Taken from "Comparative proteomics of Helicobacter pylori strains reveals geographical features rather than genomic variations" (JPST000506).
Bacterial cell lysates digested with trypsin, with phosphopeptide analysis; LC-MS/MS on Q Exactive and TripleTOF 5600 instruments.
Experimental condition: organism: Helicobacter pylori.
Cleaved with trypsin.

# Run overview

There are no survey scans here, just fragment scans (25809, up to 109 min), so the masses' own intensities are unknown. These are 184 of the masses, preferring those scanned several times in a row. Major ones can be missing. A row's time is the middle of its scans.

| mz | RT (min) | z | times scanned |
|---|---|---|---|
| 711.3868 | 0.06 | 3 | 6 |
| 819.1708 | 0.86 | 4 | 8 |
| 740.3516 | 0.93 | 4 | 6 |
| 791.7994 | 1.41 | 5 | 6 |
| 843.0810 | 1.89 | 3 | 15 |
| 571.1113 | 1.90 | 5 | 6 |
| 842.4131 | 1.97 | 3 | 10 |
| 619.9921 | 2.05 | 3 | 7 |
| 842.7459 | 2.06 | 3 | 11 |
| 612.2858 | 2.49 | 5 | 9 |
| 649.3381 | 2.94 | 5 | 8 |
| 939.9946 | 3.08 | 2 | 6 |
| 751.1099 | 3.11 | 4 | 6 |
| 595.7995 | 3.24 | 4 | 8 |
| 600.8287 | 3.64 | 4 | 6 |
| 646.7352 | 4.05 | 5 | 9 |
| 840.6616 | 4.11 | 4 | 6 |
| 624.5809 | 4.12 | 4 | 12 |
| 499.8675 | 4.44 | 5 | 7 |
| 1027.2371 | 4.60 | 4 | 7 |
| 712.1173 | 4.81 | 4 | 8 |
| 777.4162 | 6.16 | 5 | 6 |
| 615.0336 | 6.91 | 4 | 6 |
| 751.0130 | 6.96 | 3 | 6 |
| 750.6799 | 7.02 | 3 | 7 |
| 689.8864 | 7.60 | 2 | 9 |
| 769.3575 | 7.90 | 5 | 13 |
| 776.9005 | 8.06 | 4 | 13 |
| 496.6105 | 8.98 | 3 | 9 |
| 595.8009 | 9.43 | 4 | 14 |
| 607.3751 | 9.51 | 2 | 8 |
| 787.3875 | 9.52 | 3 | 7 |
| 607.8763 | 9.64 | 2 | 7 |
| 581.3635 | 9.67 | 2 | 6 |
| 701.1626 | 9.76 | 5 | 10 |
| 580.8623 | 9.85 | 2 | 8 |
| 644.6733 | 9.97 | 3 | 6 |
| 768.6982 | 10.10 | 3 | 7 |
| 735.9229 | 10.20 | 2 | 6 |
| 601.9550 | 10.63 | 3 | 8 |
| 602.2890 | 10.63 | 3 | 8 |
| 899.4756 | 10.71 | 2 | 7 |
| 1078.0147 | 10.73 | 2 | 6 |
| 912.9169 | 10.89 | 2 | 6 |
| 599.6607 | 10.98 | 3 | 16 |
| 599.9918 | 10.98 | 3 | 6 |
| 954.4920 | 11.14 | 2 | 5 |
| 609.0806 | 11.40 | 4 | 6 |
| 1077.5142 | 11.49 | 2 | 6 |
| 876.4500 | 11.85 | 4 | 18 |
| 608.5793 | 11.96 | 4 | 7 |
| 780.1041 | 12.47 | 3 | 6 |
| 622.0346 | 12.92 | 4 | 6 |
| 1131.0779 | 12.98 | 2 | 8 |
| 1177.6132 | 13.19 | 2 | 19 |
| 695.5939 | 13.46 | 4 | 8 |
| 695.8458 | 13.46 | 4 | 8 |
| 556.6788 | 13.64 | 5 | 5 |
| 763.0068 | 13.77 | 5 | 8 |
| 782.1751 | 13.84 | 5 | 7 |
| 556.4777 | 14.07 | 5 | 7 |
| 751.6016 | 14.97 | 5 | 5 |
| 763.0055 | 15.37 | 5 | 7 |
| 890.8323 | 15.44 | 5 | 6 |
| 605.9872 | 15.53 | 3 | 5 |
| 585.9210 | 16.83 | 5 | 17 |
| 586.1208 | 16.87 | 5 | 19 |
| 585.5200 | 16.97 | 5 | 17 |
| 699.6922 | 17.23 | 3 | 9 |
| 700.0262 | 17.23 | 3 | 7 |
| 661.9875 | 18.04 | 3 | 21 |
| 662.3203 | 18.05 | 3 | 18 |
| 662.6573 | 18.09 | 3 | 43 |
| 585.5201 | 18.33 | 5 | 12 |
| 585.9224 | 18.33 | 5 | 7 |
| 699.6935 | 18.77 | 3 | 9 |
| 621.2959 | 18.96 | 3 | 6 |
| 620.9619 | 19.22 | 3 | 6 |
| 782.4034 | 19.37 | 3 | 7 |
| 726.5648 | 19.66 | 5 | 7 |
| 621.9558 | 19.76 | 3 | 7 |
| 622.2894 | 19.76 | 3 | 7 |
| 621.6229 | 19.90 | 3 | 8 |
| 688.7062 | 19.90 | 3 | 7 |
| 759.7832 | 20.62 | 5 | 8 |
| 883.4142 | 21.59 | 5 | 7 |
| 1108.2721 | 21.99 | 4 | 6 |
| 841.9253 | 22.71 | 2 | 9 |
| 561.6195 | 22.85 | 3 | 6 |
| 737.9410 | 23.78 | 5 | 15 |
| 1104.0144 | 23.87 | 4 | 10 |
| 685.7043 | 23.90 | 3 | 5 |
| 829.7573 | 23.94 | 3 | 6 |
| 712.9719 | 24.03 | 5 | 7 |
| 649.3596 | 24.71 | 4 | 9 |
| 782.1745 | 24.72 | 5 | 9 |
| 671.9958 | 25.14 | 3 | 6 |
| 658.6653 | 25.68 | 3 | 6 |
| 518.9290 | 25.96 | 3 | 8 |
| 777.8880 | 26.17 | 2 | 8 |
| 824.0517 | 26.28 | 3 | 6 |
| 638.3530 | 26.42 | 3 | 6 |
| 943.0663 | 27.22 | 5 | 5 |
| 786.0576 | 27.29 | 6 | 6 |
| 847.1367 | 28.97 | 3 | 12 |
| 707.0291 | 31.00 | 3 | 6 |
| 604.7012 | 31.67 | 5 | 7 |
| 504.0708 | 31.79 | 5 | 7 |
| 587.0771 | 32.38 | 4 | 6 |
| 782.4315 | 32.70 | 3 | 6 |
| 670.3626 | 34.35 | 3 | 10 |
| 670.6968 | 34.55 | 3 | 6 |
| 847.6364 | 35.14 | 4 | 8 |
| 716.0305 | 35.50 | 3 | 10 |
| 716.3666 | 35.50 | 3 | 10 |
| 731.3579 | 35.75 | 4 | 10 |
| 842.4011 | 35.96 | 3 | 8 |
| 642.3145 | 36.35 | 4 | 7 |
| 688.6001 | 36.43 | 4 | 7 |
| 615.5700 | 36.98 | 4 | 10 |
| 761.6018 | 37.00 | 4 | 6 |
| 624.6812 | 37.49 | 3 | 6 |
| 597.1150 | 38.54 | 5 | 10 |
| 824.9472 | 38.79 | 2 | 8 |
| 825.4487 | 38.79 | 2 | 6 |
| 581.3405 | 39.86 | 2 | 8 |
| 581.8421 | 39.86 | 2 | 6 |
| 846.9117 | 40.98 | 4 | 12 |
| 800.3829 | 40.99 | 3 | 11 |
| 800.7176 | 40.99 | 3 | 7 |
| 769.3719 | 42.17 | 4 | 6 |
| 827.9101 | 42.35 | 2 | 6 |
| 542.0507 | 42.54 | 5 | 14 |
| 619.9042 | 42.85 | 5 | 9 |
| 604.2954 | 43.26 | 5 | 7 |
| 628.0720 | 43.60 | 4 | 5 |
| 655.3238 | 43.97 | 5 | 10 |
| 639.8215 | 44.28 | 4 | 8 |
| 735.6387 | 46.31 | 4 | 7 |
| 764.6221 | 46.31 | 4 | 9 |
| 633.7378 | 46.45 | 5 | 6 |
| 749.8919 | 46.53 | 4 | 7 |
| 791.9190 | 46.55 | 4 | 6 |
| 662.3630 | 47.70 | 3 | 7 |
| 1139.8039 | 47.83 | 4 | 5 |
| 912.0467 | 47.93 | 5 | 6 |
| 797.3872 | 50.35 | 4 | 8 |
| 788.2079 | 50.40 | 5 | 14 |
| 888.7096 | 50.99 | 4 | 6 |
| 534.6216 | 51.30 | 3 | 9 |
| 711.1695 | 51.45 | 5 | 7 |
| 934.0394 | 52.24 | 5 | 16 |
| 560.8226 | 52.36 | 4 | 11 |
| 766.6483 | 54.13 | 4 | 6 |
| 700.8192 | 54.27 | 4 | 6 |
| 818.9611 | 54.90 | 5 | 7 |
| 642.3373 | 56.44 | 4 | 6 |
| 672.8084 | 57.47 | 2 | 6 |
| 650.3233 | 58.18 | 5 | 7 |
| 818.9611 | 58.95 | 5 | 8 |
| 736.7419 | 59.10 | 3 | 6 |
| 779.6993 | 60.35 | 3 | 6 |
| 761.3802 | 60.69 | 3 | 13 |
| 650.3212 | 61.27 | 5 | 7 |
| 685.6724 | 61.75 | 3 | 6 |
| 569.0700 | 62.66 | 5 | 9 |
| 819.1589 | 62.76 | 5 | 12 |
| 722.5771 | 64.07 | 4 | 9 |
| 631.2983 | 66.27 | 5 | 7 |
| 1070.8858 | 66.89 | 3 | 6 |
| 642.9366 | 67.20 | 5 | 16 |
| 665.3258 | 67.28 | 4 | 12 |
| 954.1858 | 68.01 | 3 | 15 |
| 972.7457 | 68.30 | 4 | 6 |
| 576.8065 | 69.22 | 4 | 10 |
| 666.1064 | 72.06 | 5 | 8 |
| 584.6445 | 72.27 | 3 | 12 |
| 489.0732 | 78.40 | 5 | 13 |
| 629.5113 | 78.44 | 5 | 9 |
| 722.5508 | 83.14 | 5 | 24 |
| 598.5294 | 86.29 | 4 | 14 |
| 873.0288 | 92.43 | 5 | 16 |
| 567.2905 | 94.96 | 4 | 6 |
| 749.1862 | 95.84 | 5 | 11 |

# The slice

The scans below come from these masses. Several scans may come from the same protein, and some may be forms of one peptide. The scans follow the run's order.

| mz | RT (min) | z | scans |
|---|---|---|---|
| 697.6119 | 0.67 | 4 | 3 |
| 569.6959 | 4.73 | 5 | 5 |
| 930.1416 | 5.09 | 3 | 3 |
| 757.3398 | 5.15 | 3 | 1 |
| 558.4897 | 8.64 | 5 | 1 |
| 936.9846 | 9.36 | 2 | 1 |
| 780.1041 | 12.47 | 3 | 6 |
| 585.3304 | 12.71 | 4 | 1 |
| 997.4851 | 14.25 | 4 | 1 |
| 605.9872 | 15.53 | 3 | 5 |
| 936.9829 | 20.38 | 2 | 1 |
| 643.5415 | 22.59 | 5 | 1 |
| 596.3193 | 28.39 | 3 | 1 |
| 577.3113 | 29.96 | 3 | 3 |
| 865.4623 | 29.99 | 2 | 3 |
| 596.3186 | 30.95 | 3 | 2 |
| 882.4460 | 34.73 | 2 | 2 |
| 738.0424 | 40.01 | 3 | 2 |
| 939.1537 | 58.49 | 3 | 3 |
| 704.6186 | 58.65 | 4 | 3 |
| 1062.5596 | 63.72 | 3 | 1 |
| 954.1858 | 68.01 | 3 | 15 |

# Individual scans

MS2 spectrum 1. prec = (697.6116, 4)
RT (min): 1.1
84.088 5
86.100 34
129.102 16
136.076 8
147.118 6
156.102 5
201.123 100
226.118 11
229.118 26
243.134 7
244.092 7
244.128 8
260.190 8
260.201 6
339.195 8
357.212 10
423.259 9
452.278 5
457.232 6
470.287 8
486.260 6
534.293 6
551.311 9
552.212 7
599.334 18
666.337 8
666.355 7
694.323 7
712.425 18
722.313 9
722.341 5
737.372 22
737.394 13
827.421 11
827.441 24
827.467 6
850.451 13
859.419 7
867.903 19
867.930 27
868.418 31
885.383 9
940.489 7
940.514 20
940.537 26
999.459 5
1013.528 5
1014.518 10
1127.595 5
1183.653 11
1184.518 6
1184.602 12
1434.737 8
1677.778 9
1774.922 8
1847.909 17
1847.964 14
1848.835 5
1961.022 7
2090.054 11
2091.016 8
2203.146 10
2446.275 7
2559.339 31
Ions assigned: 201.123 a2; 2559.339 y22; 867.930 y15^2+; 940.537 b8; 229.118 b2; 827.441 b7; 737.372 y6; 1847.909 y16; 129.102 y1-H2O; 850.451 y7; 1183.653 y10; 2090.054 y18; 2203.146 y19; 357.212 int. LDK; 423.259 y3; 551.311 y4; 244.128 int. DK; 136.076 Y immonium; 1434.737 y12; 1774.922 b16; 1961.022 y17; 859.419 y15-NH3^2+; 244.092 int. NE; 243.134 int. IE; 666.355 y5; 2446.275 y21; 457.232 b4; 260.201 y2; 534.293 y4-NH3; 1013.528 y8
Possible identities:
1. DILDKIELIGNENHGLYLADQYIK (confidence 0.99)

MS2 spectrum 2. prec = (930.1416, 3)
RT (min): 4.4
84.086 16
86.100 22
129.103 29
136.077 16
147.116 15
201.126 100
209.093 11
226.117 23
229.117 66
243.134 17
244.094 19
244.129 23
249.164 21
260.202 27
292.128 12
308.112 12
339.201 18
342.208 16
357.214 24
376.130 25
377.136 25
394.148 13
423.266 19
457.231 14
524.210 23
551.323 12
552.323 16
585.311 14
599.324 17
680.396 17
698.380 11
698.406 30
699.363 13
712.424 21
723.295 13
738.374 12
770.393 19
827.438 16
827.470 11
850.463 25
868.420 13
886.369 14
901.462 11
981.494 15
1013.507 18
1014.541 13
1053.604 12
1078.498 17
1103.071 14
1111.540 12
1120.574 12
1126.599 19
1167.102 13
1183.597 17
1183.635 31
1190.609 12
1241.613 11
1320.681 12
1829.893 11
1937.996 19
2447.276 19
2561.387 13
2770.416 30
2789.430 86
Ions assigned: 201.126 a2; 229.117 b2; 1183.635 y10; 698.406 b6; 129.103 y1-H2O; 260.202 y2; 850.463 y7; 357.214 int. LDK; 1126.599 y9; 423.266 y3; 2447.276 y21; 680.396 b6-H2O; 1183.597 b21^2+; 136.077 Y immonium; 827.438 b7; 342.208 b3; 981.494 y17^2+; 457.231 b4; 868.420 y15^2+; 551.323 y4; 1053.604 b9; 1320.681 y11
Possible identities:
1. DILDKIELIGN[Deamidated]ENHGLYLADQYIK (confidence 0.50)
2. DILDKIELIGNEN[Deamidated]HGLYLADQYIK (confidence 0.45)
Localization is not certain.

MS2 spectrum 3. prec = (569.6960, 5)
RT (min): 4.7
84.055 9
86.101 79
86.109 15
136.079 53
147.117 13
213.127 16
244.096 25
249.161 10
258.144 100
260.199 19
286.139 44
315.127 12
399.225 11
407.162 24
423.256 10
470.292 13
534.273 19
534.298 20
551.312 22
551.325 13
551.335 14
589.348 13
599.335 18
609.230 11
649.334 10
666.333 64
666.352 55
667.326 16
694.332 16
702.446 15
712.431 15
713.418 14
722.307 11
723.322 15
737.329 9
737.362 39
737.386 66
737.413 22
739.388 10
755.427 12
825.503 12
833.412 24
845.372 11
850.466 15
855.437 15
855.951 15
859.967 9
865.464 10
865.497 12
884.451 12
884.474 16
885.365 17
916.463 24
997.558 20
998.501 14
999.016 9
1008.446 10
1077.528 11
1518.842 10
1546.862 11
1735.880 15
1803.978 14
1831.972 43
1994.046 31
Against scan 1, this peptide measures about 57.03 Da heavier. The peaks in common include that scan's y2, y3, y4, y5, y6 and y7. Shifted by that mass: that scan's b2 to 286.139, b7 to 884.474, b8 to 997.558, b16 to 1831.972.
Ions assigned: 258.144 a2; 737.386 y6; 666.352 y5; 286.139 b2; 1831.972 b16; 737.413 b6-H2O; 534.298 y4-NH3; 997.558 b8; 260.199 y2; 884.474 b7; 850.466 y7; 551.325 y4; 755.427 b6; 399.225 b3; 423.256 y3
Possible identities:
1. [Carbamidomethyl]-DILDKIELIGNENHGLYLADQYIK (confidence 0.70)

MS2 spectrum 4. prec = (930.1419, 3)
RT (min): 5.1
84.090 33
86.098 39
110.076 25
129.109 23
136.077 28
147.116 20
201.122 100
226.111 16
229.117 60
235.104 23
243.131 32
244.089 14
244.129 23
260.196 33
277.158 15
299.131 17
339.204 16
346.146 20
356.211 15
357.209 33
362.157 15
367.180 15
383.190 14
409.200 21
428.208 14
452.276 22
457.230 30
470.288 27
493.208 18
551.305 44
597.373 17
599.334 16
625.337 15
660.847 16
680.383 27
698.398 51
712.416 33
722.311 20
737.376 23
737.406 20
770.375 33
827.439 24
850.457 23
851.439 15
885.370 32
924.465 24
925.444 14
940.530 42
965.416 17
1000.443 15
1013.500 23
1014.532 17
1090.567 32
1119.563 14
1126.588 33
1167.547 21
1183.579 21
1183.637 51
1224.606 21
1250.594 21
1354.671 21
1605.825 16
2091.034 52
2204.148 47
Ions assigned: 201.122 a2; 229.117 b2; 2091.034 y18; 698.398 b6; 1183.637 y10; 2204.148 y19; 940.530 b8; 86.098 L/I immonium; 260.196 y2; 357.209 int. LDK; 243.131 int. IE; 457.230 b4; 136.077 Y immonium; 827.439 b7; 924.465 p-NH3^3+; 244.129 int. DK; 737.376 y6; 850.457 y7; 1183.579 b21^2+; 1605.825 b14; 660.847 y11^2+; 1119.563 b20^2+
Possible identities:
1. DILDKIELIGNEN[Deamidated]HGLYLADQYIK (confidence 0.50)
2. DILDKIELIGN[Deamidated]ENHGLYLADQYIK (confidence 0.35)
3. DILDKIELIGNENHGLYLADQYIK with an M+1 precursor (confidence 0.10)

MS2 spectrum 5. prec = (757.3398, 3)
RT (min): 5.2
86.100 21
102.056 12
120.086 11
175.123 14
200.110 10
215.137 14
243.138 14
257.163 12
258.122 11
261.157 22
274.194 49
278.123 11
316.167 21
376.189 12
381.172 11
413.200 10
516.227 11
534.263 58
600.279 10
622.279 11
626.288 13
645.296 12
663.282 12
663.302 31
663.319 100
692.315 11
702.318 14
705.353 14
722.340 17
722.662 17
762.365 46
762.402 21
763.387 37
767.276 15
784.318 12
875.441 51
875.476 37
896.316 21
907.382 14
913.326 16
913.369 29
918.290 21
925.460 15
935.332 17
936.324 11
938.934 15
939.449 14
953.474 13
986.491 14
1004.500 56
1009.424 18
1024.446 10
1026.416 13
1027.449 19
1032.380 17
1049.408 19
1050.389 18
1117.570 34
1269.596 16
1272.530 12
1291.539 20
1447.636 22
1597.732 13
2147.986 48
Ions assigned: 534.263 y5; 762.365 y7; 102.056 E immonium
Possible identities:
1. TNGVSVGEYTHFSEDIGSQSR (confidence 0.55)

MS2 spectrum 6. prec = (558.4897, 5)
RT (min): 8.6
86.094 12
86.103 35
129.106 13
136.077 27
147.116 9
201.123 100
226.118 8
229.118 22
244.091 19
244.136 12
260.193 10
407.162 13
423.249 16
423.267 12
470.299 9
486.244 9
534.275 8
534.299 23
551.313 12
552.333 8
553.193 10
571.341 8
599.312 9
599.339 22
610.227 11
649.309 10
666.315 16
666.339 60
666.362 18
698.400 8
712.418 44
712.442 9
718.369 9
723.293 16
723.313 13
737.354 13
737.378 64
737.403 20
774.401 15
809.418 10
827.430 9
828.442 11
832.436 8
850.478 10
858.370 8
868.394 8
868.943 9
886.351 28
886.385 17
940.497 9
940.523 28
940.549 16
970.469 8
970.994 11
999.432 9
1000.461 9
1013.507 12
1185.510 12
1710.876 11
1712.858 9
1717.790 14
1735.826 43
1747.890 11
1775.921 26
Ions assigned: 201.123 a2; 737.378 y6; 666.339 y5; 1735.826 y15; 940.523 b8; 136.077 Y immonium; 1775.921 b16; 534.299 y4-NH3; 229.118 b2; 244.091 int. NE; 1717.790 y15-H2O; 423.267 y3; 86.094 L/I immonium; 551.313 y4; 260.193 y2; 649.309 y5-NH3; 850.478 y7; 718.369 y12^2+; 698.400 b6
Possible identities:
1. DILDKIELIGNEN[Deamidated]HGLYLADQYIK (confidence 0.45)
2. DILDKIELIGNENHGLYLADQYIK with an M+1 precursor (confidence 0.35)
3. DILDKIELIGN[Deamidated]ENHGLYLADQYIK (confidence 0.15)

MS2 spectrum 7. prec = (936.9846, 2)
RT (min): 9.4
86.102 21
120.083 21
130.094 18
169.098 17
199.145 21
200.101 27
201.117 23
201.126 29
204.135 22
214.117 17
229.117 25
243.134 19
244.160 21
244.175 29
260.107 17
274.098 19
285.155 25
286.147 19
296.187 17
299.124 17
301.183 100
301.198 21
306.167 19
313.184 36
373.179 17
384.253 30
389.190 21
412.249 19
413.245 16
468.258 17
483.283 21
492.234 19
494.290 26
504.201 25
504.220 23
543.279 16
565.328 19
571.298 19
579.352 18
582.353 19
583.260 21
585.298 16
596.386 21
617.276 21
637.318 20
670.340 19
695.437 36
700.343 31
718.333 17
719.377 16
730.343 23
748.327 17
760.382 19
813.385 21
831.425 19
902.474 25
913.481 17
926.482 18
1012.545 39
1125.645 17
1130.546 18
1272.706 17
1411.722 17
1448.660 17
Ions assigned: 1012.545 y9; 201.126 a2; 229.117 b2; 730.343 b7-H2O; 120.083 F immonium; 913.481 y8; 1272.706 y11; 1125.645 y10; 1411.722 b13; 373.179 b4
Possible identities:
1. DLGSLDFIVH[Carbamidomethyl]SVAFAPK (confidence 0.20)
2. DLGSLDFIVHSVAFAPK[Carbamidomethyl] (confidence 0.20)
Localization is not certain.

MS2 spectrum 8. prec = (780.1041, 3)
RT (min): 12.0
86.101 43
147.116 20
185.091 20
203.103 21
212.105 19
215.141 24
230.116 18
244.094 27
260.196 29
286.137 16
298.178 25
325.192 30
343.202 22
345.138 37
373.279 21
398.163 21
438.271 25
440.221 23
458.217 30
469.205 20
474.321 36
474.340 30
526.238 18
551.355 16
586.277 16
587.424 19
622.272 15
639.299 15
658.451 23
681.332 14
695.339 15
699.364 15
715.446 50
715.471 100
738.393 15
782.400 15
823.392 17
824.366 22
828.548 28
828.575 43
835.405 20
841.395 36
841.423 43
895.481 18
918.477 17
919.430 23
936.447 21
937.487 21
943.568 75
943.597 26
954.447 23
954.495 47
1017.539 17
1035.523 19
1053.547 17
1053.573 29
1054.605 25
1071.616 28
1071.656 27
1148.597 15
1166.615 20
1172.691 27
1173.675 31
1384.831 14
Ions assigned: 715.471 y7; 943.568 y9; 954.495 b9; 345.138 int. TQD; 841.395 b8; 474.321 y4; 260.196 y2; 828.548 y8; 1071.656 y10; 244.094 int. NE; 1172.691 y11; 298.178 b3-H2O; 1054.605 y10-NH3; 215.141 int. TL; 658.451 y6; 824.366 b8-NH3; 203.103 b2; 373.279 y3; 147.116 y1; 469.205 int. PNEQ; 185.091 b2-H2O; 212.105 int. PN; 587.424 y5; 230.116 int. TQ; 1053.547 b10; 823.392 b8-H2O; 286.137 int. DLG; 695.339 b7-H2O; 1384.831 y13
Possible identities:
1. TTLGPNEQLVLTQDLGALTIIK (confidence 0.99)

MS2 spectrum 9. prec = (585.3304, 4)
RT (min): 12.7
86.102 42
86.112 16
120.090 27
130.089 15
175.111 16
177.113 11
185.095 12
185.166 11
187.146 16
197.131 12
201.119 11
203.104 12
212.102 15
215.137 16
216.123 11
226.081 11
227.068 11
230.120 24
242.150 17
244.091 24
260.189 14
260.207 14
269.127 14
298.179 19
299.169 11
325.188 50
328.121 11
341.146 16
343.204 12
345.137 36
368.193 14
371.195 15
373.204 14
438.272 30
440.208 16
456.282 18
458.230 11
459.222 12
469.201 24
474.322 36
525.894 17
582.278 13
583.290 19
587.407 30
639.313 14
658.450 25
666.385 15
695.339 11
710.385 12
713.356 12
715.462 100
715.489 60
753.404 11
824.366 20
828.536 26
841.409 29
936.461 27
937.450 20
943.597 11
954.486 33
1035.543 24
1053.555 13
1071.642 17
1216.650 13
Same neutral mass as scan 8, in a different charge state. Shared peaks include that scan's b2, b8, b9, b10, y4, y6, y7 and y10.
Ions assigned: 715.462 y7; 474.322 y4; 954.486 b9; 587.407 y5; 841.409 b8; 936.461 b9-H2O; 658.450 y6; 1035.543 b10-H2O; 469.201 int. PNEQ; 937.450 b9-NH3; 824.366 b8-NH3; 298.179 b3-H2O; 1071.642 y10; 242.150 int. LGA; 341.146 int. PNE; 187.146 y3^2+; 371.195 int. EQL; 373.204 b4; 1053.555 b10; 203.104 b2; 713.356 b7; 185.095 b2-H2O; 695.339 b7-H2O; 943.597 y9
Possible identities:
1. TTLGPNEQLVLTQDLGALTIIK (confidence 0.99)

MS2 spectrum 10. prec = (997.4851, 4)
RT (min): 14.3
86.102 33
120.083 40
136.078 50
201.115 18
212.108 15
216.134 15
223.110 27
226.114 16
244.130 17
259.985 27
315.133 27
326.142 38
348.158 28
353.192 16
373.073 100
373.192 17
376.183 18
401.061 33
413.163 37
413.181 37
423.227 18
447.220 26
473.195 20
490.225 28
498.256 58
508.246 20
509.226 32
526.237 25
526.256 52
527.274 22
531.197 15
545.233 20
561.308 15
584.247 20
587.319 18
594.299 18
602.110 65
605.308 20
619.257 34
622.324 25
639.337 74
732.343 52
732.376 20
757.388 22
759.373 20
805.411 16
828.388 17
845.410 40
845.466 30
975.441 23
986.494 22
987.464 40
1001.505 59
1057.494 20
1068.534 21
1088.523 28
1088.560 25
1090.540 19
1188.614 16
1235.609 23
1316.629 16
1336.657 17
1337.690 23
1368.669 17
Ions assigned: 639.337 b6; 1001.505 y9; 526.256 b5; 732.343 y6; 136.078 Y immonium; 120.083 F immonium; 326.142 int. PNN; 413.181 b4; 619.257 y5; 509.226 b5-NH3; 490.225 y4; 447.220 int. PSYV; 1088.560 y10; 622.324 b6-NH3; 1235.609 y11; 986.494 b9; 1068.534 b10-NH3; 473.195 y4-NH3; 508.246 b5-H2O; 1090.540 y20-NH3^2+; 423.227 y7^2+; 376.183 y3; 1336.657 y12; 244.130 y2-H2O; 805.411 b8-H2O
Possible identities:
1. SPNNLIPSYVITN[Deamidated]GYRPVADLDSYTFSGVLLENNDK (confidence 0.80)

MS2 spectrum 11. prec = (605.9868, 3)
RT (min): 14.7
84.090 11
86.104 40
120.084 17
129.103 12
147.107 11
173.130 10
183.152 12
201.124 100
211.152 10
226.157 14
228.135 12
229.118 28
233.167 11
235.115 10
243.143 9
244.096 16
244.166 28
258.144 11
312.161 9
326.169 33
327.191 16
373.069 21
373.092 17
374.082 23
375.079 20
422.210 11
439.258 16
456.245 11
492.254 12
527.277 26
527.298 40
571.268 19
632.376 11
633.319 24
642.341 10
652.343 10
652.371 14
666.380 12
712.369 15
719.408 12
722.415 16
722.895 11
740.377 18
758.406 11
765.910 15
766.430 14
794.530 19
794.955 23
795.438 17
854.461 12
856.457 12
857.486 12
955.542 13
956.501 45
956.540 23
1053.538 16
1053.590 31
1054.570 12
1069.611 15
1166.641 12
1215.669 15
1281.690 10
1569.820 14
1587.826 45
Ions assigned: 201.124 a2; 1587.826 y15; 229.118 b2; 244.166 y2; 633.319 b12-H2O^2+; 722.415 y13^2+; 765.910 y14^2+; 1215.669 y11; 1569.820 y15-H2O; 226.157 y2-H2O; 955.542 y9; 719.408 y7; 856.457 y8; 129.103 y1-H2O; 258.144 a3; 632.376 y6; 642.341 b12^2+
Possible identities:
1. DLGSLDFIVHSVAFAPK (confidence 0.99)

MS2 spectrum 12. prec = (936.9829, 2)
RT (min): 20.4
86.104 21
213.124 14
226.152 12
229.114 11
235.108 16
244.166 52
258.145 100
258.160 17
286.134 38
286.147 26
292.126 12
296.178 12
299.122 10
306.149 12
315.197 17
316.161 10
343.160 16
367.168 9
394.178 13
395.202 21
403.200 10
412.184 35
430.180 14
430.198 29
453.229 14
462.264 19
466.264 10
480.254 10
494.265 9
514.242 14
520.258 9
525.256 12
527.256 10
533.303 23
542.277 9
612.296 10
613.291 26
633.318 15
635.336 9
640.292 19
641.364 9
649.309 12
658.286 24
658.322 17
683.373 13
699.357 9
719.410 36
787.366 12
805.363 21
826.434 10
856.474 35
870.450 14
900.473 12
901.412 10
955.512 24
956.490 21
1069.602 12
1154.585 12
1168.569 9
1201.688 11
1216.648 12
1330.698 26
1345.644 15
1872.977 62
Ions assigned: 258.145 a2; 1872.977 p; 244.166 y2; 286.134 b2; 719.410 y7; 412.184 b4-H2O; 856.474 y8; 430.198 b4; 1330.698 y12; 955.512 y9; 533.303 y5; 805.363 b7; 395.202 int. HSVA; 462.264 y4; 640.292 b6-H2O; 315.197 y3; 343.160 b3; 226.152 y2-H2O; 1154.585 b10; 525.256 b5-H2O; 787.366 b7-H2O; 316.161 int. FAP; 612.296 b11-H2O^2+
Possible identities:
1. [Carbamidomethyl]-DLGSLDFIVHSVAFAPK (confidence 0.50)
2. D[Carbamidomethyl]LGSLDFIVHSVAFAPK (confidence 0.20)
Localization is not certain.

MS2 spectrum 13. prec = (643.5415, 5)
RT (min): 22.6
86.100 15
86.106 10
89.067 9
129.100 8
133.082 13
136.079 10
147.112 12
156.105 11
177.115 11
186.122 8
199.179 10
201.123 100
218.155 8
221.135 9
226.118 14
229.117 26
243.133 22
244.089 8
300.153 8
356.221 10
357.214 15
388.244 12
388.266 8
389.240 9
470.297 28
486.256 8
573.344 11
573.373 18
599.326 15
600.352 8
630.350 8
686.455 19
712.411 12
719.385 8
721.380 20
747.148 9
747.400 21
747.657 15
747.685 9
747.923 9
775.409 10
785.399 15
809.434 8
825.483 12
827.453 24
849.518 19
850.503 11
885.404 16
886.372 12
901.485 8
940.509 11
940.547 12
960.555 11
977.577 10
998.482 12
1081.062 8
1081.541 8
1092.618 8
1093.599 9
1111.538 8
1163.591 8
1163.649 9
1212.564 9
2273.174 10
Ions assigned: 201.123 a2; 470.297 int. ILDK; 229.117 b2; 827.453 b7; 686.455 y6; 849.518 y7; 573.373 y5; 357.214 int. LDK; 147.112 y1; 940.547 b8; 960.555 y8-NH3; 977.577 y8; 356.221 int. IEL; 1163.649 y10; 1093.599 b10-NH3; 300.153 int. LAD; 809.434 b7-H2O; 186.122 y4-NH3^2+; 486.256 int. DKIE; 630.350 y11-NH3^2+; 1081.062 y19^2+; 1092.618 y9
Possible identities:
1. DILDKIELIGNENHGLYLADQYIK[Carbamidomethyl]GIAK (confidence 0.40)

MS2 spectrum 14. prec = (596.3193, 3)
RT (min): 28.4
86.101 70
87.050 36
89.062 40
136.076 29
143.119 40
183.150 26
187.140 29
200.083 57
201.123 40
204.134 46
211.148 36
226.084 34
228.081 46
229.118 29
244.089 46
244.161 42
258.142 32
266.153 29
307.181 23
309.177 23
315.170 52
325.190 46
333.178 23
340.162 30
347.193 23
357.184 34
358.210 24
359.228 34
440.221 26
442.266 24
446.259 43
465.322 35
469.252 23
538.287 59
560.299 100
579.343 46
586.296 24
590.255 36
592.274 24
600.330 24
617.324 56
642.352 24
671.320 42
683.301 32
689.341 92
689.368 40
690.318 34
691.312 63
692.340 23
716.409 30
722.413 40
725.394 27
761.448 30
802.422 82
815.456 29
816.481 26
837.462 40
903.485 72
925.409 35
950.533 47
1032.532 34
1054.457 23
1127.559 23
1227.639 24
Ions assigned: 560.299 y4; 689.341 y5; 802.422 y6; 903.485 y7; 315.170 y2-H2O; 204.134 y1; 446.259 y3; 671.320 y5-H2O; 143.119 a2; 1032.532 y8; 358.210 int. PLF; 642.352 b6; 1227.639 b11; 333.178 y2
Possible identities:
1. GINPLFLETLENLEK[Carbamidomethyl] (confidence 0.70)

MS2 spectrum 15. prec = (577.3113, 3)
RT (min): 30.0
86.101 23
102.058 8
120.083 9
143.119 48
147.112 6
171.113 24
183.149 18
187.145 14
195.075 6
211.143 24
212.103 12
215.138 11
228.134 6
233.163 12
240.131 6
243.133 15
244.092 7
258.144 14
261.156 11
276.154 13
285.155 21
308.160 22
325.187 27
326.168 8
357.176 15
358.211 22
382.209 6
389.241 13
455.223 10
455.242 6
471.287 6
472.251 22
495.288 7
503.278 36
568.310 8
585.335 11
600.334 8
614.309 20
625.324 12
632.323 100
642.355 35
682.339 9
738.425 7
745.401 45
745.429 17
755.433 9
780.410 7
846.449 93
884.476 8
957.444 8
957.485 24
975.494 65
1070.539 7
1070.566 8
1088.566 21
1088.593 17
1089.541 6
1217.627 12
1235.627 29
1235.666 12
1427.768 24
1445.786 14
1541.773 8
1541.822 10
Ions assigned: 632.323 y5; 846.449 y7; 975.494 y8; 143.119 a2; 745.401 y6; 503.278 y4; 642.355 b6; 325.187 int. INP; 211.143 int. PL; 171.113 b2; 957.485 y8-H2O; 1427.768 y12-H2O; 358.211 int. PLF; 472.251 int. NPLF; 285.155 b3; 614.309 y5-H2O; 183.149 int. PL-CO; 1088.593 y9; 243.133 int. LE; 357.176 int. LEN; 258.144 y2-H2O; 187.145 int. TL-CO; 1445.786 y12; 276.154 y2; 389.241 y3; 625.324 b6-NH3; 212.103 int. NP; 1217.627 y10-H2O; 1235.666 y10; 215.138 int. TL; 1541.822 y13-H2O; 755.433 b7; 120.083 F immonium; 884.476 b8; 600.334 int. PLFLE; 1070.566 y9-H2O; 495.288 b5; 244.092 int. EN; 738.425 b7-NH3; 780.410 y13^2+; 382.209 b4; 147.112 y1; 228.134 int. IN
Possible identities:
1. GINPLFLETLENLEK (confidence 0.99)

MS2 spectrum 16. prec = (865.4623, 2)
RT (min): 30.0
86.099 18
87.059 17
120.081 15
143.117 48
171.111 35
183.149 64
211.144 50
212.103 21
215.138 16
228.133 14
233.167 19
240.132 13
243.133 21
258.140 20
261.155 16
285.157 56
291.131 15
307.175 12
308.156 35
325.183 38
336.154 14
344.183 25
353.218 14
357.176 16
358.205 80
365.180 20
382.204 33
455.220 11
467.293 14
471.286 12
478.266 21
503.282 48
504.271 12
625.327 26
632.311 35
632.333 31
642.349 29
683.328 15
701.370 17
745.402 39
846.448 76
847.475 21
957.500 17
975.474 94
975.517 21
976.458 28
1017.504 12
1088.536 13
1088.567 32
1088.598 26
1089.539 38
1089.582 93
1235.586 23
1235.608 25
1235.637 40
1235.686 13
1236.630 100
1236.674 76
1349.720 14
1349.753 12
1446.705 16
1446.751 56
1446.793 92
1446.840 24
The same neutral mass as scan 15, in a different charge state and at about the same time. Shared peaks include that scan's b4, b6, y4, y5, y6, y7, y8 and y9.
Ions assigned: 846.448 y7; 285.157 b3; 503.282 y4; 143.117 a2; 1235.637 y10; 745.402 y6; 325.183 int. INP; 171.111 b2; 382.204 b4; 632.333 y5; 642.349 b6; 625.327 b6-NH3; 1088.598 y9; 478.266 b5-NH3; 975.517 y8; 365.180 b4-NH3; 258.140 y2-H2O; 957.500 y8-H2O; 357.176 int. LEN; 120.081 F immonium
Possible identities:
1. GINPLFLETLENLEK (confidence 0.99)

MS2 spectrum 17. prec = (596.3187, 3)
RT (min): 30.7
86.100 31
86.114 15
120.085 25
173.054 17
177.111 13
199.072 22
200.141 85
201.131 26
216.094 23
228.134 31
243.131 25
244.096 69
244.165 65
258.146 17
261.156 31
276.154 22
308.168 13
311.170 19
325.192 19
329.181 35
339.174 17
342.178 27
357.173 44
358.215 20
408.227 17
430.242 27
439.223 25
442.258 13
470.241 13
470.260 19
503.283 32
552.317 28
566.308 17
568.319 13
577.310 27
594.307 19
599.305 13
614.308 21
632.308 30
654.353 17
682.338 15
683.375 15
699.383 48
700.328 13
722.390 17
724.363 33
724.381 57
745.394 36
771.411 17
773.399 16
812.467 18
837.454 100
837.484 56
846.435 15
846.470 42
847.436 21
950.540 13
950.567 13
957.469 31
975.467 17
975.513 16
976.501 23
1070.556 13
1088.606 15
Compared with scan 15, this peptide measures about 57.02 Da heavier. Shared peaks include scan 15's y2, y4 and y8. Shifted by that mass: scan 15's b2 to 228.134, b3 to 342.178, b4 to 439.223, b5 to 552.317, b6 to 699.383.
Ions assigned: 200.141 a2; 699.383 b6; 846.470 y7; 503.283 y4; 228.134 b2; 552.317 b5; 342.178 b3; 439.223 b4; 276.154 y2; 614.308 y5-H2O; 358.215 int. PLF; 470.260 int. LENL; 812.467 b7; 258.146 y2-H2O; 771.411 y13-H2O^2+; 975.513 y8; 1070.556 y9-H2O
Possible identities:
1. [Carbamidomethyl]-GINPLFLETLENLEK (confidence 0.75)

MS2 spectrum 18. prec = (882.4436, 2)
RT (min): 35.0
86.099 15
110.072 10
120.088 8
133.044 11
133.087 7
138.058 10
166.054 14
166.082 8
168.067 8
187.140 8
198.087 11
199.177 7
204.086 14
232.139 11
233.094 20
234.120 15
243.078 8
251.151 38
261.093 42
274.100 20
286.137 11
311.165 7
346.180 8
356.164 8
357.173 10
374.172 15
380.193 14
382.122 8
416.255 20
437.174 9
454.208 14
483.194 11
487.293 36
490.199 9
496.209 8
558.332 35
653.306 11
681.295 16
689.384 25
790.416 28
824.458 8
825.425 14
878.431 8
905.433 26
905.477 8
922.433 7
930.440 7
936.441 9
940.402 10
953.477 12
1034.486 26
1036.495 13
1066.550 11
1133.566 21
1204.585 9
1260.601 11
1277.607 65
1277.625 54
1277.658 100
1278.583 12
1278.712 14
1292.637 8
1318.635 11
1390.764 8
Ions assigned: 1277.658 y10; 261.093 b2; 233.094 a2; 86.099 L/I immonium; 374.172 b3; 953.477 y7; 1066.550 y8; 936.441 y7-NH3; 346.180 a3; 356.164 b3-H2O; 243.078 b2-H2O; 1390.764 y11
Possible identities:
1. EMLIPNLEMLELYR (confidence 0.90)

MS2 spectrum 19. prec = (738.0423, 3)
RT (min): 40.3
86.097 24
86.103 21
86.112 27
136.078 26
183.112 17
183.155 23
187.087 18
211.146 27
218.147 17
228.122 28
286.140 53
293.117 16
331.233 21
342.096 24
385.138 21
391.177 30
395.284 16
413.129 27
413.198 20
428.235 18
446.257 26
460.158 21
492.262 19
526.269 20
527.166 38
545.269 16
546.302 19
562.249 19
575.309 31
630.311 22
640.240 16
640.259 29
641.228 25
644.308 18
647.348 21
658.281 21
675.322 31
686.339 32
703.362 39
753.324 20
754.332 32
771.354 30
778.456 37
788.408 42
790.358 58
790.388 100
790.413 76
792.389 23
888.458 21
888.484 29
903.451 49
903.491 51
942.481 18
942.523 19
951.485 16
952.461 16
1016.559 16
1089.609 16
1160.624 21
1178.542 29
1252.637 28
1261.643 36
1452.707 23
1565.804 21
Ions assigned: 790.388 y7; 286.140 b3; 903.491 y8; 788.408 b7; 703.362 y6; 1261.643 y12; 686.339 y6-NH3; 575.309 y5; 675.322 b6; 446.257 y4; 136.078 Y immonium; 86.097 L/I immonium; 1160.624 y11; 331.233 y3; 546.302 b5; 218.147 y2; 951.485 b8; 1016.559 y9
Possible identities:
1. LGDLFEIYTGSLLSQEDLAK (confidence 0.99)

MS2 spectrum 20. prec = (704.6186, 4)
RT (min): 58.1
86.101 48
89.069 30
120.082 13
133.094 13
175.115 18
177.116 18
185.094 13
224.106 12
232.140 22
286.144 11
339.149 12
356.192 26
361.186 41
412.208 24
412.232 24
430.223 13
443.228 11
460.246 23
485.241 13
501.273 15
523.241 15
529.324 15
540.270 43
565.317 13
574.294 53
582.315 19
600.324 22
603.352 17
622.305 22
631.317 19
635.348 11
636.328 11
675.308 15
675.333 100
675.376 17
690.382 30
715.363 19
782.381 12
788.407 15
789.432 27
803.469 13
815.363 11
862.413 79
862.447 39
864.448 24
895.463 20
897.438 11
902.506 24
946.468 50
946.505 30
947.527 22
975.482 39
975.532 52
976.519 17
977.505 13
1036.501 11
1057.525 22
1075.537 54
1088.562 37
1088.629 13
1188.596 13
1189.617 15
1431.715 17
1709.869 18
Ions assigned: 675.333 y6; 1075.537 y10; 574.294 y5; 975.532 b9; 361.186 y3; 862.447 b8; 946.505 y9; 356.192 int. LNQ; 864.448 y16^2+; 460.246 y4; 232.140 y2; 600.324 b6; 1057.525 y10-H2O; 582.315 b6-H2O; 715.363 b7; 1709.869 y16-H2O; 501.273 b5; 120.082 F immonium; 443.228 y4-NH3; 286.144 b3
Possible identities:
1. DAVSKVDFILPSLNQLEGTITNVEGR (confidence 0.50)
2. DAVSKVDFILPSLNQIEGTITNVEGR (confidence 0.50)
These differ only by I and L, which have the same mass.

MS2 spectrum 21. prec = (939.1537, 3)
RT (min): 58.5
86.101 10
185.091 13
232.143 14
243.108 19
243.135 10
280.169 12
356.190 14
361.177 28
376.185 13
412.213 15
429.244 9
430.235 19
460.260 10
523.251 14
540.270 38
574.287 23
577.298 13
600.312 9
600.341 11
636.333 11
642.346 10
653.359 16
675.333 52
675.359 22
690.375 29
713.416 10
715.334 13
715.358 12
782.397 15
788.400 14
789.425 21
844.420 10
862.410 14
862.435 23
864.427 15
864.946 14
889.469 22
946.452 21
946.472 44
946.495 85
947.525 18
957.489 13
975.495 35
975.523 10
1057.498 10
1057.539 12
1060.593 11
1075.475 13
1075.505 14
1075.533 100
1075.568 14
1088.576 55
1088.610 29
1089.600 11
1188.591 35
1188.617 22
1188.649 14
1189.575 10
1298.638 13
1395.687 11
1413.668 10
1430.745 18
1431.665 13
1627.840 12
Ions assigned: 1075.533 y10; 946.495 y9; 675.333 y6; 1088.610 b10; 361.177 y3; 574.287 y5; 862.435 b8; 889.469 y8; 1188.617 y11; 1430.745 y13; 653.359 int. PSLNQL; 232.143 y2; 356.190 int. LNQ; 957.489 b9-H2O; 376.185 int. DFI; 1057.539 y10-H2O; 715.358 b7; 1627.840 b15; 600.341 b6; 975.523 b9; 460.260 y4; 844.420 b8-H2O
Possible identities:
1. DAVSKVDFILPSLNQLEGTITNVEGR (confidence 0.50)
2. DAVSKVDFILPSLNQIEGTITNVEGR (confidence 0.50)
These differ only by I and L, which have the same mass.

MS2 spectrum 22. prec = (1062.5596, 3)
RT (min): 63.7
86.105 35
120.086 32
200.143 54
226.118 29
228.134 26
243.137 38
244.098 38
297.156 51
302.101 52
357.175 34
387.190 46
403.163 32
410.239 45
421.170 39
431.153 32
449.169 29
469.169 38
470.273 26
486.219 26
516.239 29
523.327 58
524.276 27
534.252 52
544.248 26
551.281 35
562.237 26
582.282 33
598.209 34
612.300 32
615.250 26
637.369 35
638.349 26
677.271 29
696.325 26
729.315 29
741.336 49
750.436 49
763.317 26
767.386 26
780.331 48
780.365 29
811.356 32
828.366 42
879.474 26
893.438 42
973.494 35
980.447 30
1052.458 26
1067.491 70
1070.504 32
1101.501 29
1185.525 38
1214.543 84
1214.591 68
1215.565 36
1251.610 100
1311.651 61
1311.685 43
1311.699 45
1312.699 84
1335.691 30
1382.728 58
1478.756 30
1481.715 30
Ions assigned: 1382.728 y12; 200.143 a2; 750.436 b7; 1311.685 y11; 973.494 y8; 551.281 y9^2+; 637.369 b6; 1478.756 b14; 524.276 b5; 228.134 b2
Possible identities:
1. NIPQALIDQLEEGGILVAPIQENNEQVIK (confidence 0.90)

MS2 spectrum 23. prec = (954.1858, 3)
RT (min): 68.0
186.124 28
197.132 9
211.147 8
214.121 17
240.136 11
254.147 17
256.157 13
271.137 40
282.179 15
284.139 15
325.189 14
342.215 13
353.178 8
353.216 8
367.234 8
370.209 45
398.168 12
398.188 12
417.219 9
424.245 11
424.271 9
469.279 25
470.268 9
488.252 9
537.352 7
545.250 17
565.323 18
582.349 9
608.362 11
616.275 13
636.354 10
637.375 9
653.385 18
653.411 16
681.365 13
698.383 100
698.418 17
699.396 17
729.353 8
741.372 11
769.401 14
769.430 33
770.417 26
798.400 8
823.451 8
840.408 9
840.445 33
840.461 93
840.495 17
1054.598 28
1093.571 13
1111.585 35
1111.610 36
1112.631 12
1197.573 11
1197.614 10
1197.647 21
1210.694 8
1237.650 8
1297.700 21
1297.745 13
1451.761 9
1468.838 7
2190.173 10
Ions assigned: no assignments
Possible identities: unidentified

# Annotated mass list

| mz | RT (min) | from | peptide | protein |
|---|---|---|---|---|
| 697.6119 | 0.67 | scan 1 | DILDKIELIGNENHGLYLADQYIK | Ferritin (A0A0J8H1R0) |
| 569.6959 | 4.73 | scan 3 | [Carbamidomethyl]-DILDKIELIGNENHGLYLADQYIK (uncertain) | Ferritin (A0A0J8H1R0), if the peptide is right |
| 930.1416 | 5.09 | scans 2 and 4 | DILDKIELIGNEN[Deamidated]HGLYLADQYIK (modification uncertain) | Ferritin (A0A0J8H1R0) |
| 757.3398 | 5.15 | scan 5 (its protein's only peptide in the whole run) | TNGVSVGEYTHFSEDIGSQSR (uncertain) | vacA, if the peptide is right (rests on one peptide) |
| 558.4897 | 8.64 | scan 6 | DILDKIELIGNEN[Deamidated]HGLYLADQYIK (modification uncertain) | Ferritin (A0A0J8H1R0) |
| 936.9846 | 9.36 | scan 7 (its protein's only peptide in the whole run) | DLGSLDFIVH[Carbamidomethyl]SVAFAPK (only a guess) | fabI, if the peptide is right (rests on one peptide) |
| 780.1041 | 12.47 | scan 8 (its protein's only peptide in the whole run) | TTLGPNEQLVLTQDLGALTIIK | yidC (rests on one peptide) |
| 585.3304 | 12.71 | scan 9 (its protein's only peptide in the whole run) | TTLGPNEQLVLTQDLGALTIIK | yidC (rests on one peptide) |
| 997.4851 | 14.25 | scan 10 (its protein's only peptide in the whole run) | SPNNLIPSYVITN[Deamidated]GYRPVADLDSYTFSGVLLENNDK (uncertain) | yidC, if the peptide is right (rests on one peptide) |
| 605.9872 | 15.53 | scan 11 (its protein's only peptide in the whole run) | DLGSLDFIVHSVAFAPK | fabI (rests on one peptide) |
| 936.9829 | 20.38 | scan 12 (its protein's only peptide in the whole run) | [Carbamidomethyl]-DLGSLDFIVHSVAFAPK (only a guess) | fabI, if the peptide is right (rests on one peptide) |
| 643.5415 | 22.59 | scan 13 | DILDKIELIGNENHGLYLADQYIK[Carbamidomethyl]GIAK (only a guess) | Ferritin (A0A0J8H1R0), if the peptide is right |
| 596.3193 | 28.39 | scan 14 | GINPLFLETLENLEK[Carbamidomethyl] (uncertain) | edd, if the peptide is right |
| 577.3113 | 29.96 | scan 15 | GINPLFLETLENLEK | edd |
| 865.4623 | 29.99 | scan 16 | GINPLFLETLENLEK | edd |
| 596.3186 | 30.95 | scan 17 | [Carbamidomethyl]-GINPLFLETLENLEK (uncertain) | edd, if the peptide is right |
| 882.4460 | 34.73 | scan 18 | EMLIPNLEMLELYR | HAD-IA family hydrolase (A0ABD7CCS7) |
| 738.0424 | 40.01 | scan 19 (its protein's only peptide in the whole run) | LGDLFEIYTGSLLSQEDLAK | HP1471-R of type II restriction and modification system (Q2HWD3) (rests on one peptide) |
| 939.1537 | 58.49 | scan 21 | DAVSKVDFILPSLNQLEGTITNVEGR (I or L uncertain) | NADH-quinone oxidoreductase subunit G (A0A7Z6V1K2) |
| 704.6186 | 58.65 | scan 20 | DAVSKVDFILPSLNQLEGTITNVEGR (I or L uncertain) | NADH-quinone oxidoreductase subunit G (A0A7Z6V1K2) |
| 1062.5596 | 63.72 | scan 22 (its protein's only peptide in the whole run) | NIPQALIDQLEEGGILVAPIQENNEQVIK | pcm (rests on one peptide) |
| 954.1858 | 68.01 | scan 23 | unlabelled | - |